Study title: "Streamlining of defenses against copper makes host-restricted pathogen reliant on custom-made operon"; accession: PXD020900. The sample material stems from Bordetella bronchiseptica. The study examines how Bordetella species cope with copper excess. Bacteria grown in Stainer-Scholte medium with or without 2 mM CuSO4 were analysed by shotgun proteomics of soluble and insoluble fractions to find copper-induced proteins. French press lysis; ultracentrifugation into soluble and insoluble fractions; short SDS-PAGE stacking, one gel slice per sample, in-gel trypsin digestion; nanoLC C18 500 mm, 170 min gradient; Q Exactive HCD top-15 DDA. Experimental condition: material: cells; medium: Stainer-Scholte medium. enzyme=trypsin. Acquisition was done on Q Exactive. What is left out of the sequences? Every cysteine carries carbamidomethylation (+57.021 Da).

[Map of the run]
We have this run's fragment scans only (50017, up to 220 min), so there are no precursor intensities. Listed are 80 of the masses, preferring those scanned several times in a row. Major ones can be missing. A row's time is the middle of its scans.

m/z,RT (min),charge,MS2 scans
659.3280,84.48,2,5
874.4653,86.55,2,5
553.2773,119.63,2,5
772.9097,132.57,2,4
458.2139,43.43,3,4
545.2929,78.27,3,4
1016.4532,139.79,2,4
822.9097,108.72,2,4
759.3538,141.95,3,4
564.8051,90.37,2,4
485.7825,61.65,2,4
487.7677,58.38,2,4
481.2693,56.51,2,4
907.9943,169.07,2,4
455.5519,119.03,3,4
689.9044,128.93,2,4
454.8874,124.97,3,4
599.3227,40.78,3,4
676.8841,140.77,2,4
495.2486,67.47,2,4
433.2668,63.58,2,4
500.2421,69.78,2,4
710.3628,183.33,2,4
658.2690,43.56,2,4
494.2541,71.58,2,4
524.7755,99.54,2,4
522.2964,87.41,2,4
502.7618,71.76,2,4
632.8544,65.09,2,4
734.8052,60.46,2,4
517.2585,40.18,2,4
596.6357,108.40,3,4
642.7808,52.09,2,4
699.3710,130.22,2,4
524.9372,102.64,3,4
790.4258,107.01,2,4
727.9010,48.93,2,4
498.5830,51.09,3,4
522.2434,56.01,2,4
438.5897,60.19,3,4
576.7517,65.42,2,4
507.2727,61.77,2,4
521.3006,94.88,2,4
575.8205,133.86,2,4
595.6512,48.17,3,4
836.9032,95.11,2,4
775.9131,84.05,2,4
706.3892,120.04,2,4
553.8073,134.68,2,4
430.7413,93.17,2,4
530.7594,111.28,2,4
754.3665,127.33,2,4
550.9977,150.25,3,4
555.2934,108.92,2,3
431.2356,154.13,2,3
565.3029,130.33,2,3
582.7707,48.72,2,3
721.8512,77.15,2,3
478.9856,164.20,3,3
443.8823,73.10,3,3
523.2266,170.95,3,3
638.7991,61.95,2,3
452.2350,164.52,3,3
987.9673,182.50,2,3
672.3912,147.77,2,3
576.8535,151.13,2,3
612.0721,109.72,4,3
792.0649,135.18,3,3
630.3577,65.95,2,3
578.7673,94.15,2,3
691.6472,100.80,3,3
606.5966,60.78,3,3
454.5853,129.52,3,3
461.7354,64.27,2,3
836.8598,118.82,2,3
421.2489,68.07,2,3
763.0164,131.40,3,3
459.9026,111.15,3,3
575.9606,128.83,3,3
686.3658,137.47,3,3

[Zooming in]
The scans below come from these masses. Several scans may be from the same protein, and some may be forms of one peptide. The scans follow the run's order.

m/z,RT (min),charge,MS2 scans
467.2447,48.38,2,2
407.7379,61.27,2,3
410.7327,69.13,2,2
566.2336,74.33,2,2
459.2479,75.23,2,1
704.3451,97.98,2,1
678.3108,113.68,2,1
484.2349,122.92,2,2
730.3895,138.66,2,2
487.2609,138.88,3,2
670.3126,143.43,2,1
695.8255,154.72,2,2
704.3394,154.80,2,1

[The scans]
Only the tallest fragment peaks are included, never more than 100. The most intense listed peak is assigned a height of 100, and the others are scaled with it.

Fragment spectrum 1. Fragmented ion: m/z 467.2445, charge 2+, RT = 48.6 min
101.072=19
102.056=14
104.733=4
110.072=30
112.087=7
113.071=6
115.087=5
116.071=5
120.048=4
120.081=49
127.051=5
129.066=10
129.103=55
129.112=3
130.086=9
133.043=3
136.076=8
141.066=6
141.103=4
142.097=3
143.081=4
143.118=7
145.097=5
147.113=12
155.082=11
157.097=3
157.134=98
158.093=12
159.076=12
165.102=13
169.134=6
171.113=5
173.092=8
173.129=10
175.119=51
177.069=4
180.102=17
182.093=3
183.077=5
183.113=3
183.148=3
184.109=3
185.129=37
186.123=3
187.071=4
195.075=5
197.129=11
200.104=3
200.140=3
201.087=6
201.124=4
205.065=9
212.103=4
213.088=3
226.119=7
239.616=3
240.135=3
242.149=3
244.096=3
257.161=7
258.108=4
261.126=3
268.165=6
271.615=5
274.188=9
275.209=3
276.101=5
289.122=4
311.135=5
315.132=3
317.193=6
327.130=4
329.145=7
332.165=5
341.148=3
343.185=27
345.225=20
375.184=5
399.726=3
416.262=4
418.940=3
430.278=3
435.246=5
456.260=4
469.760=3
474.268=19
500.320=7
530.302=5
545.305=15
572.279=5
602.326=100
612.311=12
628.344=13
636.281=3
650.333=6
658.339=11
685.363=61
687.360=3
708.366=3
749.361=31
Peak assignments: y1 (175.119); y2 (274.188); y3 (345.225); y4 (474.268); y5 (545.305); y6 (602.326); y7 (749.361); y7^2 (375.184); b2 (185.129); b3 (332.165); y1-NH3 (158.093); y2-NH3 (257.161); y4-H2O (456.260); y7-CH4SO (685.363); y7-CH4SO^2 (343.185); b3-CH4SO (268.165); a2 (157.134); parent-CH4SO^2 (435.246); internal GAE (258.108); internal M[Oxidation]GA (276.101); internal GAEA (329.145); imm E (102.056); imm R-NH3 (112.087); imm R (129.112)
Rank 1: ALM[Oxidation]GAEAVR (99%)
Protein: DNA-directed RNA polymerase subunit beta' (rpoC, Q7WRD8)

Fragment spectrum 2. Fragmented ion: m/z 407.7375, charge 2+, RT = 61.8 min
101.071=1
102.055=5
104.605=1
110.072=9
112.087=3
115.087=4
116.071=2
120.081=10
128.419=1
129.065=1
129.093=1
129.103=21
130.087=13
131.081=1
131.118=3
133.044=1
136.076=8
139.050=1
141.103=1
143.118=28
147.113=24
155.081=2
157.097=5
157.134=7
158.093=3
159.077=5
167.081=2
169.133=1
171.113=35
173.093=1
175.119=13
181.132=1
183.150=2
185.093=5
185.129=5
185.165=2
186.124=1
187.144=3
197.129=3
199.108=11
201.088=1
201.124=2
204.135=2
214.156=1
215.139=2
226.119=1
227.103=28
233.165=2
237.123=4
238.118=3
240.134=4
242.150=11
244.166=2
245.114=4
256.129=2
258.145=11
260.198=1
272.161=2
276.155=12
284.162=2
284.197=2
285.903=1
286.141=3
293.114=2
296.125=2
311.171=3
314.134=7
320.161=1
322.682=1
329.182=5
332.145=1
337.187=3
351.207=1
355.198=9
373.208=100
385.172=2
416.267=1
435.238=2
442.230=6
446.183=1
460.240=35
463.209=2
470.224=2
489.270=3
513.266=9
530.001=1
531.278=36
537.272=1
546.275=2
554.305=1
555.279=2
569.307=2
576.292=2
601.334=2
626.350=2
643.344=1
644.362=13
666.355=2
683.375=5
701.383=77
Peak assignments: y1 (147.113); y2 (276.155); y3 (373.208); y4 (460.240); y5 (531.278); y6 (644.362); y6^2 (322.682); y7 (701.383); b2 (171.113); b3 (284.197); y1-H2O (129.103); y1-NH3 (130.087); y2-H2O (258.145); y3-H2O (355.198); y4-H2O (442.230); y5-H2O (513.266); y6-H2O (626.350); y7-H2O (683.375); a2 (143.118); internal AS-CO (131.081); internal SP-CO (157.097); internal IA-CO (157.134); internal AS (159.077); internal SP-H2O (167.081); internal SP (185.093); internal IA (185.129); internal PE-CO (199.108); internal PE (227.103); internal ASP-H2O (238.118); internal GIA (242.150); internal ASP (256.129); internal IAS (272.161); internal SPE-H2O (296.125); internal SPE (314.134); internal GIAS (329.182); internal ASPE (385.172); imm E (102.055)
Rank 1: IGIASPEK (99%)
Protein: DNA-directed RNA polymerase subunit beta' (rpoC, Q7WRD8)

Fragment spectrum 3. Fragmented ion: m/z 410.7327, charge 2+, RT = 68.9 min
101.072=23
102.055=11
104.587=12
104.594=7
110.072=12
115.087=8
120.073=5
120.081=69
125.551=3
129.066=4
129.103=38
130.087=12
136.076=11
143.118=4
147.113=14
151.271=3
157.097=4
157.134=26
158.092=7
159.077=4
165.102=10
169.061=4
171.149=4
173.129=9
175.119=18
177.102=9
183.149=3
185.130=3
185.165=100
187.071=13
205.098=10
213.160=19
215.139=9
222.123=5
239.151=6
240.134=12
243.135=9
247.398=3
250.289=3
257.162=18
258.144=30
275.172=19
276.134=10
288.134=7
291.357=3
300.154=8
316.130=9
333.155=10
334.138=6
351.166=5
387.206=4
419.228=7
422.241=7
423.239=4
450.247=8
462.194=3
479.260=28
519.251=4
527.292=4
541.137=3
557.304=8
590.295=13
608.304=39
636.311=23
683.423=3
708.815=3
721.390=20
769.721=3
Peak assignments: y1 (147.113); y2 (275.172); y3 (422.241); y4 (479.260); y4^2 (240.134); y5 (608.304); y6 (721.390); b2 (213.160); y1-H2O (129.103); y1-NH3 (130.087); y2-H2O (257.162); y2-NH3 (258.144); y5-H2O (590.295); a2 (185.165); internal EG-CO (159.077); internal EG-H2O (169.061); internal GF-CO (177.102); internal EG (187.071); internal GF (205.098); internal LE-CO (215.139); internal LE (243.135); internal FQ (276.134); internal LEG (300.154); internal EGF-H2O (316.130); internal GFQ (333.155); internal EGF (334.138); imm Q (101.072); imm E (102.055); imm F (120.081)
Rank 1: VLEGFQK (99%)
Protein: DNA-directed RNA polymerase subunit beta' (rpoC, Q7WRD8)

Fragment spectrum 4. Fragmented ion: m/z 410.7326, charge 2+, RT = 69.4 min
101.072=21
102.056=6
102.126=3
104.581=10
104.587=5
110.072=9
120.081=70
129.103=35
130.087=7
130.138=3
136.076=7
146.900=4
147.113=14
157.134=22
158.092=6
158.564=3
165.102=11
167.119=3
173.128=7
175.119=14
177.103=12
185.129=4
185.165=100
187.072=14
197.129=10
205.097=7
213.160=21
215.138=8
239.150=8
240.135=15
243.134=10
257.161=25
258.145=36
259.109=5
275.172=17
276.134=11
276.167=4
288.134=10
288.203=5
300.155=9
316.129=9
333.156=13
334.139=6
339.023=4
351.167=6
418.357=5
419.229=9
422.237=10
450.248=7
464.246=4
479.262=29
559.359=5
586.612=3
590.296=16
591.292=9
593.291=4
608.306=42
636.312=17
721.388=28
Same precursor as scan 3. The peaks in common include that scan's b2, y1, y2, y3, y4, y4^2, y5 and y6.
Peak assignments: y1 (147.113); y2 (275.172); y3 (422.237); y4 (479.262); y4^2 (240.135); y5 (608.306); y6 (721.388); b2 (213.160); y1-H2O (129.103); y1-NH3 (130.087); y2-H2O (257.161); y2-NH3 (258.145); y5-H2O (590.296); a2 (185.165); internal GF-CO (177.103); internal EG (187.072); internal GF (205.097); internal LE-CO (215.138); internal LE (243.134); internal FQ (276.134); internal LEG (300.155); internal EGF-H2O (316.129); internal GFQ (333.156); internal EGF (334.139); imm Q (101.072); imm E (102.056); imm F (120.081)
Rank 1: VLEGFQK (99%)
Protein: DNA-directed RNA polymerase subunit beta' (rpoC, Q7WRD8)

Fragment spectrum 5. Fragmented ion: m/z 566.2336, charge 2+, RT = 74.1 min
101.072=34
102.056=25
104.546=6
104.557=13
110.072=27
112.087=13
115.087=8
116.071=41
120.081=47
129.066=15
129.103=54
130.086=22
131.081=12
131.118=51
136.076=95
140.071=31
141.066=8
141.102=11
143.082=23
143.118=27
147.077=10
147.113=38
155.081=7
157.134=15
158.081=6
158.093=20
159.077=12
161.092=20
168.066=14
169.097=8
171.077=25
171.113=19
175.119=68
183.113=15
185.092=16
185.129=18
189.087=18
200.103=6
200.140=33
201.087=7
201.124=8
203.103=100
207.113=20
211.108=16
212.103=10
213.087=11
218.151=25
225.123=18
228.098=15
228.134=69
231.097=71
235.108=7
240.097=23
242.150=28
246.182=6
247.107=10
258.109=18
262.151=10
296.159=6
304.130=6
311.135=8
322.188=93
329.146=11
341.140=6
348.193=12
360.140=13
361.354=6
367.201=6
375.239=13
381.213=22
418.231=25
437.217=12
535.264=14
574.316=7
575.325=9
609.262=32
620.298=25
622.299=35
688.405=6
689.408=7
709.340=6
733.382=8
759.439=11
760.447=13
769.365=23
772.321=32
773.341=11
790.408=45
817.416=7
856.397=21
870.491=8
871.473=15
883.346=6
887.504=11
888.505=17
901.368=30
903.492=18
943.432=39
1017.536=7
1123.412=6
Peak assignments: y1 (175.119); y2 (322.188); y3 (437.217); y5 (609.262); y6 (772.321); y7 (901.368); b2 (231.097); b3 (360.140); y1-NH3 (158.093); b2-H2O (213.087); a2 (203.103); imm E (102.056); imm R-NH3 (112.087); imm F (120.081); imm Y (136.076)
Rank 1: TEEYGDDFR (99%)
Protein: DNA-directed RNA polymerase subunit beta' (rpoC, Q7WRD8)
Probably co-isolated: INIGISDKDR (2+, m/z 565.81): b2 (228.134); y5 (620.298); y6 (733.382); y7 (790.408); y8 (903.492); y9 (1017.536)

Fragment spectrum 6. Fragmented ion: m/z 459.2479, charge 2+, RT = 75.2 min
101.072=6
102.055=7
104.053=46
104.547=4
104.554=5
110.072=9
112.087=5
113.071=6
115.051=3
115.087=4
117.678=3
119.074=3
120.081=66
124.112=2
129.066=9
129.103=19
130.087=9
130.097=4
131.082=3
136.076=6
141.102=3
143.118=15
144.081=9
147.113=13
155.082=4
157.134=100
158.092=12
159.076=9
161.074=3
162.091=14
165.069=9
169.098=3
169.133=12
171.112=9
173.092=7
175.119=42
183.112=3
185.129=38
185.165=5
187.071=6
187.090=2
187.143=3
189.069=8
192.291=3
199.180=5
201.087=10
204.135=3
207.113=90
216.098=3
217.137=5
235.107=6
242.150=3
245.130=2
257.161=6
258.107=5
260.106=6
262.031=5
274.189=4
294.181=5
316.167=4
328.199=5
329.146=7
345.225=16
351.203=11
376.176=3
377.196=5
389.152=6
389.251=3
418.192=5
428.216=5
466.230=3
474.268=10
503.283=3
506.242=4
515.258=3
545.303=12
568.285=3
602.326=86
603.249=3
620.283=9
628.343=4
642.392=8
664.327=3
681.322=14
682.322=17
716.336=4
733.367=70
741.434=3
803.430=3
Compared with scan 1, the neutral mass is about 15.99 Da lighter. The peaks in common include that scan's b2, y1, y2, y3, y4, y5 and y6. Shifted by that mass: scan 1's b3 to 316.167, y7 to 733.367.
Peak assignments: y1 (175.119); y2 (274.189); y3 (345.225); y4 (474.268); y5 (545.303); y6 (602.326); y7 (733.367); b2 (185.129); b3 (316.167); y1-NH3 (158.092); y2-NH3 (257.161); y3-NH3 (328.199); y7-NH3 (716.336); a2 (157.134); internal GA-CO (101.072); internal GA (129.066); internal AV-CO (143.118); internal MG-CO (161.074); internal AV (171.112); internal AE-CO (173.092); internal MG (189.069); internal AE (201.087); internal LM-CO (217.137); internal LM (245.130); internal GAE (258.107); internal MGA (260.106); internal GAEA (329.146); internal MGAE (389.152); imm E (102.055); imm M (104.053); imm R-NH3 (112.087)
Rank 1: ALMGAEAVR (99%)
Protein: DNA-directed RNA polymerase subunit beta' (rpoC, Q7WRD8)

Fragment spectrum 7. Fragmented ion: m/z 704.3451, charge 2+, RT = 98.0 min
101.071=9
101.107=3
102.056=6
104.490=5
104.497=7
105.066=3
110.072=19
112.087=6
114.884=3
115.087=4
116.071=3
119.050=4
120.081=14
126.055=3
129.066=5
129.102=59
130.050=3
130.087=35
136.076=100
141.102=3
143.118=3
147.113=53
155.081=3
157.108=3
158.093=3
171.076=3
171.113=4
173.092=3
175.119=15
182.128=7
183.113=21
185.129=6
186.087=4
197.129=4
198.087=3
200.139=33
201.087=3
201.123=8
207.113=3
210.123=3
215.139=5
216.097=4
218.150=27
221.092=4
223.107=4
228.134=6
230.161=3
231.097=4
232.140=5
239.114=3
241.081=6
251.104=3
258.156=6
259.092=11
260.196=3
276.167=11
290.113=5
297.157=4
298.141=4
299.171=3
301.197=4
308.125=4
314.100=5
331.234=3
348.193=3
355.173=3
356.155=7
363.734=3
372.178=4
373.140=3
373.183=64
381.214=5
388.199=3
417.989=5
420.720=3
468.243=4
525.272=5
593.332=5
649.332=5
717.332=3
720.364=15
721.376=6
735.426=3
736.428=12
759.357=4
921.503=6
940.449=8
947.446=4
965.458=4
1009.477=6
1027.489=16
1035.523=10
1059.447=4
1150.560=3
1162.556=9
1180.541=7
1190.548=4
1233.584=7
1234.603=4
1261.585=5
Peak assignments: y1 (147.113); y2 (260.196); y3 (331.234); y5 (593.332); y8 (965.458); y10 (1180.541); b2 (228.134); b11 (1261.585); y1-H2O (129.102); y1-NH3 (130.087); y8-H2O (947.446); b2-H2O (210.123); b3-H2O (297.157); b3-NH3 (298.141); b9-H2O (1059.447); a1 (101.071); a2 (200.139); imm K (101.107); imm E (102.056); imm F (120.081)
Rank 1: QVSQDEQFDAIK (90%)
Protein: DNA-directed RNA polymerase subunit beta' (rpoC, Q7WRD8)

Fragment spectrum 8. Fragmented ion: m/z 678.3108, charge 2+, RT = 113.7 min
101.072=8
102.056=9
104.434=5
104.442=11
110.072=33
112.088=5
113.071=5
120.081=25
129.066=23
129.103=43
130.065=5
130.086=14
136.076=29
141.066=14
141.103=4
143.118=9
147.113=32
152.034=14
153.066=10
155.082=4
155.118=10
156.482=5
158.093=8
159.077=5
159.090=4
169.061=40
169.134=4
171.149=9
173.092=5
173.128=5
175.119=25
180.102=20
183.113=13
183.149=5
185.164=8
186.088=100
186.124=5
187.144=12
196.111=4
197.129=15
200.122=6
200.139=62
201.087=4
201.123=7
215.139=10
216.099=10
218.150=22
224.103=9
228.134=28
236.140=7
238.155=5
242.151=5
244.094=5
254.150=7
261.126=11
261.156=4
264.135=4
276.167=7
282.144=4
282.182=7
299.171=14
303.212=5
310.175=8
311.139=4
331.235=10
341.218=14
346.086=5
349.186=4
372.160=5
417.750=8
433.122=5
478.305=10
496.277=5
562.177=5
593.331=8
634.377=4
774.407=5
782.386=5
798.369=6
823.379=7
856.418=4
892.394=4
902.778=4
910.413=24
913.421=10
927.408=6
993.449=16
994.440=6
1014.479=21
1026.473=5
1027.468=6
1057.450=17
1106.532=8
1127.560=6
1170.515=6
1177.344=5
Peak assignments: y1 (147.113); y2 (218.150); y3 (331.235); y4 (478.305); y5 (593.331); y7 (823.379); y8 (910.413); y9 (1057.450); b2 (186.088); b3 (299.171); y1-H2O (129.103); y1-NH3 (130.086); y2-H2O (200.139); y2-NH3 (201.123); y8-H2O (892.394); y9-CH4SO (993.449); y10-CH4SO (1106.532); b2-NH3 (169.061); b3-NH3 (282.144); a2 (158.093); internal DDD (346.086); internal SDDD (433.122); imm Q (101.072); imm F (120.081)
Rank 1: GQIM[Oxidation]SDDDFLAK (99%)
Protein: DNA-directed RNA polymerase subunit beta' (rpoC, Q7WRD8)

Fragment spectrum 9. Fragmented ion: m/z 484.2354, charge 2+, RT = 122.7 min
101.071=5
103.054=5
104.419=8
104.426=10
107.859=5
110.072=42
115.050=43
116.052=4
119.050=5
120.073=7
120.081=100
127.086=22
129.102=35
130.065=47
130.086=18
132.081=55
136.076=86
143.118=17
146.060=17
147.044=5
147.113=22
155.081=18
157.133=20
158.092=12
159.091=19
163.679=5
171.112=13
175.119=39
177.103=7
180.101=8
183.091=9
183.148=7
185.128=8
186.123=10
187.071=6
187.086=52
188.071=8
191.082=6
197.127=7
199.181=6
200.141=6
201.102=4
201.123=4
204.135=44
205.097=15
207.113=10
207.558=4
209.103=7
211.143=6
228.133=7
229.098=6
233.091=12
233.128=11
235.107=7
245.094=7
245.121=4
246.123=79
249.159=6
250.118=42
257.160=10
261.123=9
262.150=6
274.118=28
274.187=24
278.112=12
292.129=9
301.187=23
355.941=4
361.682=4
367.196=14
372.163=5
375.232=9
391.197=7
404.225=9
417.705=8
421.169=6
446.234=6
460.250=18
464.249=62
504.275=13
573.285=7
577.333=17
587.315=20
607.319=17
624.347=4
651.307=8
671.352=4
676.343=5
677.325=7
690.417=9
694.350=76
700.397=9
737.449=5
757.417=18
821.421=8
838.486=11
Peak assignments: y1 (175.119); y2 (274.187); y4 (460.250); y5 (607.319); y6 (694.350); b2 (274.118); y1-NH3 (158.092); y2-NH3 (257.160); y6-H2O (676.343); y6-NH3 (677.325); a2 (246.123); internal SFG (292.129); internal SFGE (421.169); imm F (120.081); imm W (159.091)
Rank 1: SWSFGEVR (99%)
Protein: DNA-directed RNA polymerase subunit beta' (rpoC, Q7WRD8)
Probably co-isolated: FGLM[Oxidation]ELSR (2+, m/z 484.75): b2 (205.097); y2 (262.150); y3 (375.232); y4 (504.275); y5 (651.307); y7 (821.421)

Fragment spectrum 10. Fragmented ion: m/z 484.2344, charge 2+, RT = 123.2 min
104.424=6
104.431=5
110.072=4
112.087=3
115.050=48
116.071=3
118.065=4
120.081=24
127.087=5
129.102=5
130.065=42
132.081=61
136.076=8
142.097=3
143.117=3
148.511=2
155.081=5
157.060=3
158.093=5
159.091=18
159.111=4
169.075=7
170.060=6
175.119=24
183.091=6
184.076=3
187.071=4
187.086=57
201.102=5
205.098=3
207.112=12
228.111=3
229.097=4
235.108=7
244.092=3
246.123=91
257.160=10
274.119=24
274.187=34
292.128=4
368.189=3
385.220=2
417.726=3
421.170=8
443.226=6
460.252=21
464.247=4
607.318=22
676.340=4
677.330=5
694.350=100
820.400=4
Same precursor as scan 9. Shared peaks include scan 9's b2, y1, y2, y4, y5 and y6.
Peak assignments: y1 (175.119); y2 (274.187); y4 (460.252); y5 (607.318); y6 (694.350); b2 (274.119); y1-NH3 (158.093); y2-NH3 (257.160); y3-H2O (385.220); y4-NH3 (443.226); y6-H2O (676.340); y6-NH3 (677.330); a2 (246.123); internal GE (187.071); internal FG (205.098); internal SF-CO (207.112); internal SF (235.108); internal SFG (292.128); internal SFGE (421.170); imm R-NH3 (112.087); imm F (120.081); imm W (159.091)
Rank 1: SWSFGEVR (99%)
Protein: DNA-directed RNA polymerase subunit beta' (rpoC, Q7WRD8)

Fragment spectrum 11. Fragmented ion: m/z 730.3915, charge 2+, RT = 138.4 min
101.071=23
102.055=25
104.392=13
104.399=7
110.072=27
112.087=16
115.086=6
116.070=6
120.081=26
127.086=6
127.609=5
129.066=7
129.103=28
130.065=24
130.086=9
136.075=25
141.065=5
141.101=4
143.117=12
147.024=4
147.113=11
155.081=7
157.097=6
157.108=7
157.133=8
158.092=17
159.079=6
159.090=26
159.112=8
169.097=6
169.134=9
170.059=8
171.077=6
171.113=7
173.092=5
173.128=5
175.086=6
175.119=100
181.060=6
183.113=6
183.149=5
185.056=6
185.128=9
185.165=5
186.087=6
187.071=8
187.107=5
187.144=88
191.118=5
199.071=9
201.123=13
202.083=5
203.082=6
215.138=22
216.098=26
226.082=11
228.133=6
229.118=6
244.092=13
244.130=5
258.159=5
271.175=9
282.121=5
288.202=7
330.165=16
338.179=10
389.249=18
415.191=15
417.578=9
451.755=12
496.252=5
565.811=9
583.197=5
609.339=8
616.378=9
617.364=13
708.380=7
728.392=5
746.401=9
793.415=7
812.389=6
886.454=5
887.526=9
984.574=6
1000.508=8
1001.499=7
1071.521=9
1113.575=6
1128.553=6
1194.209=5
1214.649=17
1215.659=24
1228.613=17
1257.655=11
Peak assignments: y1 (175.119); y2 (288.202); y3 (389.249); y5 (617.364); y6 (746.401); y7^2 (451.755); y9^2 (565.811); b2 (215.138); b3 (330.165); b9 (1071.521); y1-H2O (157.108); y1-NH3 (158.092); y2-NH3 (271.175); y6-H2O (728.392); y8-NH3 (1000.508); y9-NH3 (1113.575); y10-NH3 (1228.613); a2 (187.144); imm E (102.055); imm R-NH3 (112.087)
Rank 1: TIDIDREVETLR (99%)
Protein: DNA-directed RNA polymerase subunit beta' (rpoC, Q7WRD8)

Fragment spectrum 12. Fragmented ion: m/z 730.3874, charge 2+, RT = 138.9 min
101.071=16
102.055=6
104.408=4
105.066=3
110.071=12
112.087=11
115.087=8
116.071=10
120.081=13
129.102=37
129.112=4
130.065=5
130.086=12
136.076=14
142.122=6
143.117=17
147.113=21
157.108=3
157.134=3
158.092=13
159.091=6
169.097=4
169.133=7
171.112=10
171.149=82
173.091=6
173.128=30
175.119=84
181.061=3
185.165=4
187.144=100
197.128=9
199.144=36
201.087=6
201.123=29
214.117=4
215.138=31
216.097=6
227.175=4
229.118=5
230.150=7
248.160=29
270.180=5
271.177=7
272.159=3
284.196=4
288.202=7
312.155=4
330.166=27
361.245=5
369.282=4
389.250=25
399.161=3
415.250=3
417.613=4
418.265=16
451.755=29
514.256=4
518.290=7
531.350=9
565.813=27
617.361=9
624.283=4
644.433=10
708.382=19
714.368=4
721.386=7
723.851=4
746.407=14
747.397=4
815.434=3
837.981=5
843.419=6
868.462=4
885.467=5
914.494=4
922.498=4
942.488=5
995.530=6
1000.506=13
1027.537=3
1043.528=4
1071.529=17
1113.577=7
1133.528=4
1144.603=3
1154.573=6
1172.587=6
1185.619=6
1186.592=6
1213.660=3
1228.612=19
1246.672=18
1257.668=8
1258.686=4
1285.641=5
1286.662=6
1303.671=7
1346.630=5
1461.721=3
Same precursor as scan 11. Recurring here: scan 11's b9, y1, y2, y3, y5, y6, y7^2 and y9^2.
Peak assignments: y1 (175.119); y2 (288.202); y3 (389.250); y4 (518.290); y5 (617.361); y6 (746.407); y7^2 (451.755); y9^2 (565.813); b2 (215.138); b3 (330.166); b7 (843.419); b8 (942.488); b9 (1071.529); b10 (1172.587); y1-H2O (157.108); y1-NH3 (158.092); y2-NH3 (271.177); y8-NH3 (1000.506); y10-NH3 (1228.612); b2-H2O (197.128); b3-H2O (312.155); b10-H2O (1154.573); a2 (187.144); a8 (914.494); a9 (1043.528); parent-H2O^2 (721.386); internal ID-CO (201.123); internal ID (229.118); imm E (102.055); imm R-NH3 (112.087); imm R (129.112)
Rank 1: TIDIDREVETLR (99%)
Protein: DNA-directed RNA polymerase subunit beta' (rpoC, Q7WRD8)
Probably co-isolated: VVAEDKRPASYDNVLLGITK (3+, m/z 730.07): y1 (147.113); b2 (199.144); y2 (248.160); b3 (270.180); y3 (361.245); y4 (418.265); y5 (531.350); y6 (644.433)

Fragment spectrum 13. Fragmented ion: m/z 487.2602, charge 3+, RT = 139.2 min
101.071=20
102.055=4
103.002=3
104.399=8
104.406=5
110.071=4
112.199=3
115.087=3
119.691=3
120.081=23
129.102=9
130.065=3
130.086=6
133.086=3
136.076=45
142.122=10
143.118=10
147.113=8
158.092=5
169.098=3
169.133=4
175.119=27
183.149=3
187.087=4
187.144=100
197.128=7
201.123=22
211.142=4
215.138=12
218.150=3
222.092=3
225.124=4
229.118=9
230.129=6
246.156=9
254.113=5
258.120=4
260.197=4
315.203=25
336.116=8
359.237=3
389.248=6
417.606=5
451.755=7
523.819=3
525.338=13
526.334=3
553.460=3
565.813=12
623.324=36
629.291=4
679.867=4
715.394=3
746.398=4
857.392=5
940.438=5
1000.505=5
The same neutral mass as scan 12, at another charge and at about the same time. Recurring here: that scan's b2, y1, y3, y6, y7^2 and y9^2.
Peak assignments: y1 (175.119); y3 (389.248); y6 (746.398); y7^2 (451.755); y9^2 (565.813); y10^2 (623.324); y11^2 (679.867); b2 (215.138); y1-NH3 (158.092); y8-NH3 (1000.505); b2-H2O (197.128); a2 (187.144); imm E (102.055)
Rank 1: TIDIDREVETLR (90%)
Protein: DNA-directed RNA polymerase subunit beta' (rpoC, Q7WRD8)

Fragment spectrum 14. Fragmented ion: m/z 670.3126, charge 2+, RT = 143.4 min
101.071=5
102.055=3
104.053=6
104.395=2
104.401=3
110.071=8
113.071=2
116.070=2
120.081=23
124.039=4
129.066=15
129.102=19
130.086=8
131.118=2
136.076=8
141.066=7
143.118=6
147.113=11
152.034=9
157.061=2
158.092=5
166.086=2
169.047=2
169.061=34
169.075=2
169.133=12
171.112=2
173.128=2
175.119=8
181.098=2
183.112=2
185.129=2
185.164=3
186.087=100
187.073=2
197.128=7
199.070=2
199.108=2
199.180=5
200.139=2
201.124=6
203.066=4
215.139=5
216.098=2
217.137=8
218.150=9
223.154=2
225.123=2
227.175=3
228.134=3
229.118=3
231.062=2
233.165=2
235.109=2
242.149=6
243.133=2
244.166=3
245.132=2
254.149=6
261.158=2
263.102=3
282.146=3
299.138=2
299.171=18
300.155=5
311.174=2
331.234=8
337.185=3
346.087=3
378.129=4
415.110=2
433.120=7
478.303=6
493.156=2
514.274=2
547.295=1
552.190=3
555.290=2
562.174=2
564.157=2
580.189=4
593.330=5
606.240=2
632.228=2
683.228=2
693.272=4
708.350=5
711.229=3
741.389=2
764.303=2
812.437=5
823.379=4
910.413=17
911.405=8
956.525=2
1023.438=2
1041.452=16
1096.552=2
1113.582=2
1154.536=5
Relative to scan 8, this peptide measures about 16.00 Da lighter. Recurring here: scan 8's b3, y1, y2, y3, y4, y5, y7 and y8. Shifted by that mass: scan 8's y9 to 1041.452.
Peak assignments: y1 (147.113); y2 (218.150); y3 (331.234); y4 (478.303); y5 (593.330); y6 (708.350); y7 (823.379); y8 (910.413); y9 (1041.452); y10 (1154.536); b2 (186.087); b3 (299.171); y1-H2O (129.102); y1-NH3 (130.086); y2-H2O (200.139); y2-NH3 (201.124); y9-H2O (1023.438); b2-NH3 (169.061); b3-NH3 (282.146); a2 (158.092); internal LA (185.129); internal SD (203.066); internal IM-CO (217.137); internal DD (231.062); internal FL-CO (233.165); internal DF-CO (235.109); internal QI (242.149); internal IM (245.132); internal FL (261.158); internal DF (263.102); internal DDD (346.087); internal DDF (378.129); internal SDDD (433.120); internal DDDF (493.156); imm Q (101.071); imm M (104.053); imm F (120.081)
Rank 1: GQIMSDDDFLAK (99%)
Protein: DNA-directed RNA polymerase subunit beta' (rpoC, Q7WRD8)

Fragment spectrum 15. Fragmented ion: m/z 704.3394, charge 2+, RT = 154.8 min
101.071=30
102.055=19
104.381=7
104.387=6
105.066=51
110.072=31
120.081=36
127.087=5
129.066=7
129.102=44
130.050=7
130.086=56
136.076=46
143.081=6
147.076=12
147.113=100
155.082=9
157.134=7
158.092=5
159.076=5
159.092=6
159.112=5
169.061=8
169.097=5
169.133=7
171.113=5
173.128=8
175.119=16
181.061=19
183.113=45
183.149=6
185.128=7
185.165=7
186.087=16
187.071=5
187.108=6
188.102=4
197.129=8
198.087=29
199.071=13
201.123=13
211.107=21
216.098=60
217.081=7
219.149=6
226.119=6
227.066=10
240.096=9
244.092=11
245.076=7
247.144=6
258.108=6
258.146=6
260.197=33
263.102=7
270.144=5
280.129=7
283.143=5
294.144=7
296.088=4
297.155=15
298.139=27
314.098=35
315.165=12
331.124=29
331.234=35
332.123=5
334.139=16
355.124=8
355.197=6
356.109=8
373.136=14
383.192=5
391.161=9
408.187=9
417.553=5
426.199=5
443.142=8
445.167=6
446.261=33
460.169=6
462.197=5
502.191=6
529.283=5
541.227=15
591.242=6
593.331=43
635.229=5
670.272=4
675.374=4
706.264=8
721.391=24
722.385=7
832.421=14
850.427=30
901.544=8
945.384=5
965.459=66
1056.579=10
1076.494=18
Same precursor as scan 7, but 57 min later. Shared peaks include that scan's y1, y2, y3, y5 and y8.
Peak assignments: y1 (147.113); y2 (260.197); y3 (331.234); y4 (446.261); y5 (593.331); y6 (721.391); y7 (850.427); y8 (965.459); b3 (315.165); y1-H2O (129.102); y1-NH3 (130.086); y7-H2O (832.421); y9-NH3 (1076.494); b2-NH3 (211.107); b3-H2O (297.155); b3-NH3 (298.139); b4-NH3 (426.199); b5-NH3 (541.227); b6-NH3 (670.272); a1 (101.071); internal AI-CO (157.134); internal DA-CO (159.076); internal VS-CO (159.112); internal VS-H2O (169.097); internal AI (185.128); internal DA (187.071); internal VS (187.108); internal SQ-CO (188.102); internal SQ-H2O (198.087); internal SQ (216.098); internal DE-CO (217.081); internal DE-H2O (227.066); internal EQ-H2O (240.096); internal QD (244.092); internal DE (245.076); internal EQ (258.108); internal FD (263.102); internal SQD (331.124); internal FDA (334.139); internal QDE-H2O (355.124); internal QDE (373.136); internal QFD (391.161); internal SQDE (460.169); internal QFDA (462.197); imm E (102.055); imm F (120.081)
Rank 1: QVSQDEQFDAIK (70%) / QSVQDEQFDAIK (30%)
Protein: DNA-directed RNA polymerase subunit beta' (rpoC, Q7WRD8), if the peptide is right

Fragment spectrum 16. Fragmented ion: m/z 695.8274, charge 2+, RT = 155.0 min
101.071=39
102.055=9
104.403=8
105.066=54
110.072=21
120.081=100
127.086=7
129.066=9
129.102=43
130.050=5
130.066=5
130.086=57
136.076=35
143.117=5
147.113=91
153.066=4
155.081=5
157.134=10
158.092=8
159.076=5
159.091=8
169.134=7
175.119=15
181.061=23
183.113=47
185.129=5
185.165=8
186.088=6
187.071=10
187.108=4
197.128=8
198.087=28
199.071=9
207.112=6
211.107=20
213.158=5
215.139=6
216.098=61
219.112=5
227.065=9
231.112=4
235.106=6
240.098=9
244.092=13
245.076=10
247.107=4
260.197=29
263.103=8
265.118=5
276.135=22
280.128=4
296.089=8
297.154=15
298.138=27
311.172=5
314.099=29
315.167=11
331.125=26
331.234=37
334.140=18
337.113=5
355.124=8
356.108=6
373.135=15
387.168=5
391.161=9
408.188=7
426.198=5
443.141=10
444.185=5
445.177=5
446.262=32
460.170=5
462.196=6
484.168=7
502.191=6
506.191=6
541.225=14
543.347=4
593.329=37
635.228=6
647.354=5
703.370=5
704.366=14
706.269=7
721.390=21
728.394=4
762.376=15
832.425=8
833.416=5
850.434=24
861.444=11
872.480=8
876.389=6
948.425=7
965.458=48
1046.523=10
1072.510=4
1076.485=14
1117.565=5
Relative to scan 7, this peptide measures about 17.04 Da lighter. Shared peaks include that scan's y1, y2, y3, y5 and y8.
Peak assignments: y1 (147.113); y2 (260.197); y3 (331.234); y4 (446.262); y5 (593.329); y6 (721.390); y7 (850.434); y8 (965.458); b2 (211.107); b3 (298.138); b4 (426.198); b5 (541.225); y1-H2O (129.102); y1-NH3 (130.086); y6-H2O (703.370); y6-NH3 (704.366); y7-H2O (832.425); y8-NH3 (948.425); y9-NH3 (1076.485); b3-H2O (280.128); b4-H2O (408.188); a2 (183.113); internal AI-CO (157.134); internal DA-CO (159.076); internal AI (185.129); internal DA (187.071); internal VS (187.108); internal SQ-H2O (198.087); internal SQ (216.098); internal DE-H2O (227.065); internal FD-CO (235.106); internal QD (244.092); internal DE (245.076); internal FD (263.103); internal QF (276.135); internal VSQ-H2O (297.154); internal VSQ (315.167); internal SQD (331.125); internal FDA (334.140); internal QDE-H2O (355.124); internal QDE (373.135); internal QFD (391.161); internal SQDE (460.170); internal QFDA (462.196); imm Q (101.071); imm E (102.055); imm F (120.081)
Rank 1: [Gln->pyro-Glu]-QVSQDEQFDAIK (99%)
Protein: DNA-directed RNA polymerase subunit beta' (rpoC, Q7WRD8)

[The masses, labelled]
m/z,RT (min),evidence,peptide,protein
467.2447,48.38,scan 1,ALM[Oxidation]GAEAVR,rpoC
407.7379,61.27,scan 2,IGIASPEK,rpoC
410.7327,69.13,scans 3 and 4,VLEGFQK,rpoC
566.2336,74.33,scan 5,TEEYGDDFR,rpoC
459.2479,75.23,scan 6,ALMGAEAVR,rpoC
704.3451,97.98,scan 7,QVSQDEQFDAIK,rpoC
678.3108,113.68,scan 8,GQIM[Oxidation]SDDDFLAK,rpoC
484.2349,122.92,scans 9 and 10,SWSFGEVR,rpoC
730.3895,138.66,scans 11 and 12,TIDIDREVETLR,rpoC
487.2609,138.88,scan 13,TIDIDREVETLR,rpoC
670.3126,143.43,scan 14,GQIMSDDDFLAK,rpoC
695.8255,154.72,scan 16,[Gln->pyro-Glu]-QVSQDEQFDAIK,rpoC
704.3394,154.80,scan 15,QVSQDEQFDAIK (uncertain),"rpoC, if the peptide is right"

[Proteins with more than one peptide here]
- Scans 1, 2, 3, 4, 5, 6, 7, 8, 9, 10, 11, 12, 13, 14 and 16: 8 peptides of DNA-directed RNA polymerase subunit beta' (rpoC, Q7WRD8). These scans cover residues 10-29, 32-39, 157-186, 191-202 and 223-229 of its 1414 residues. Scan 15 may belong here too.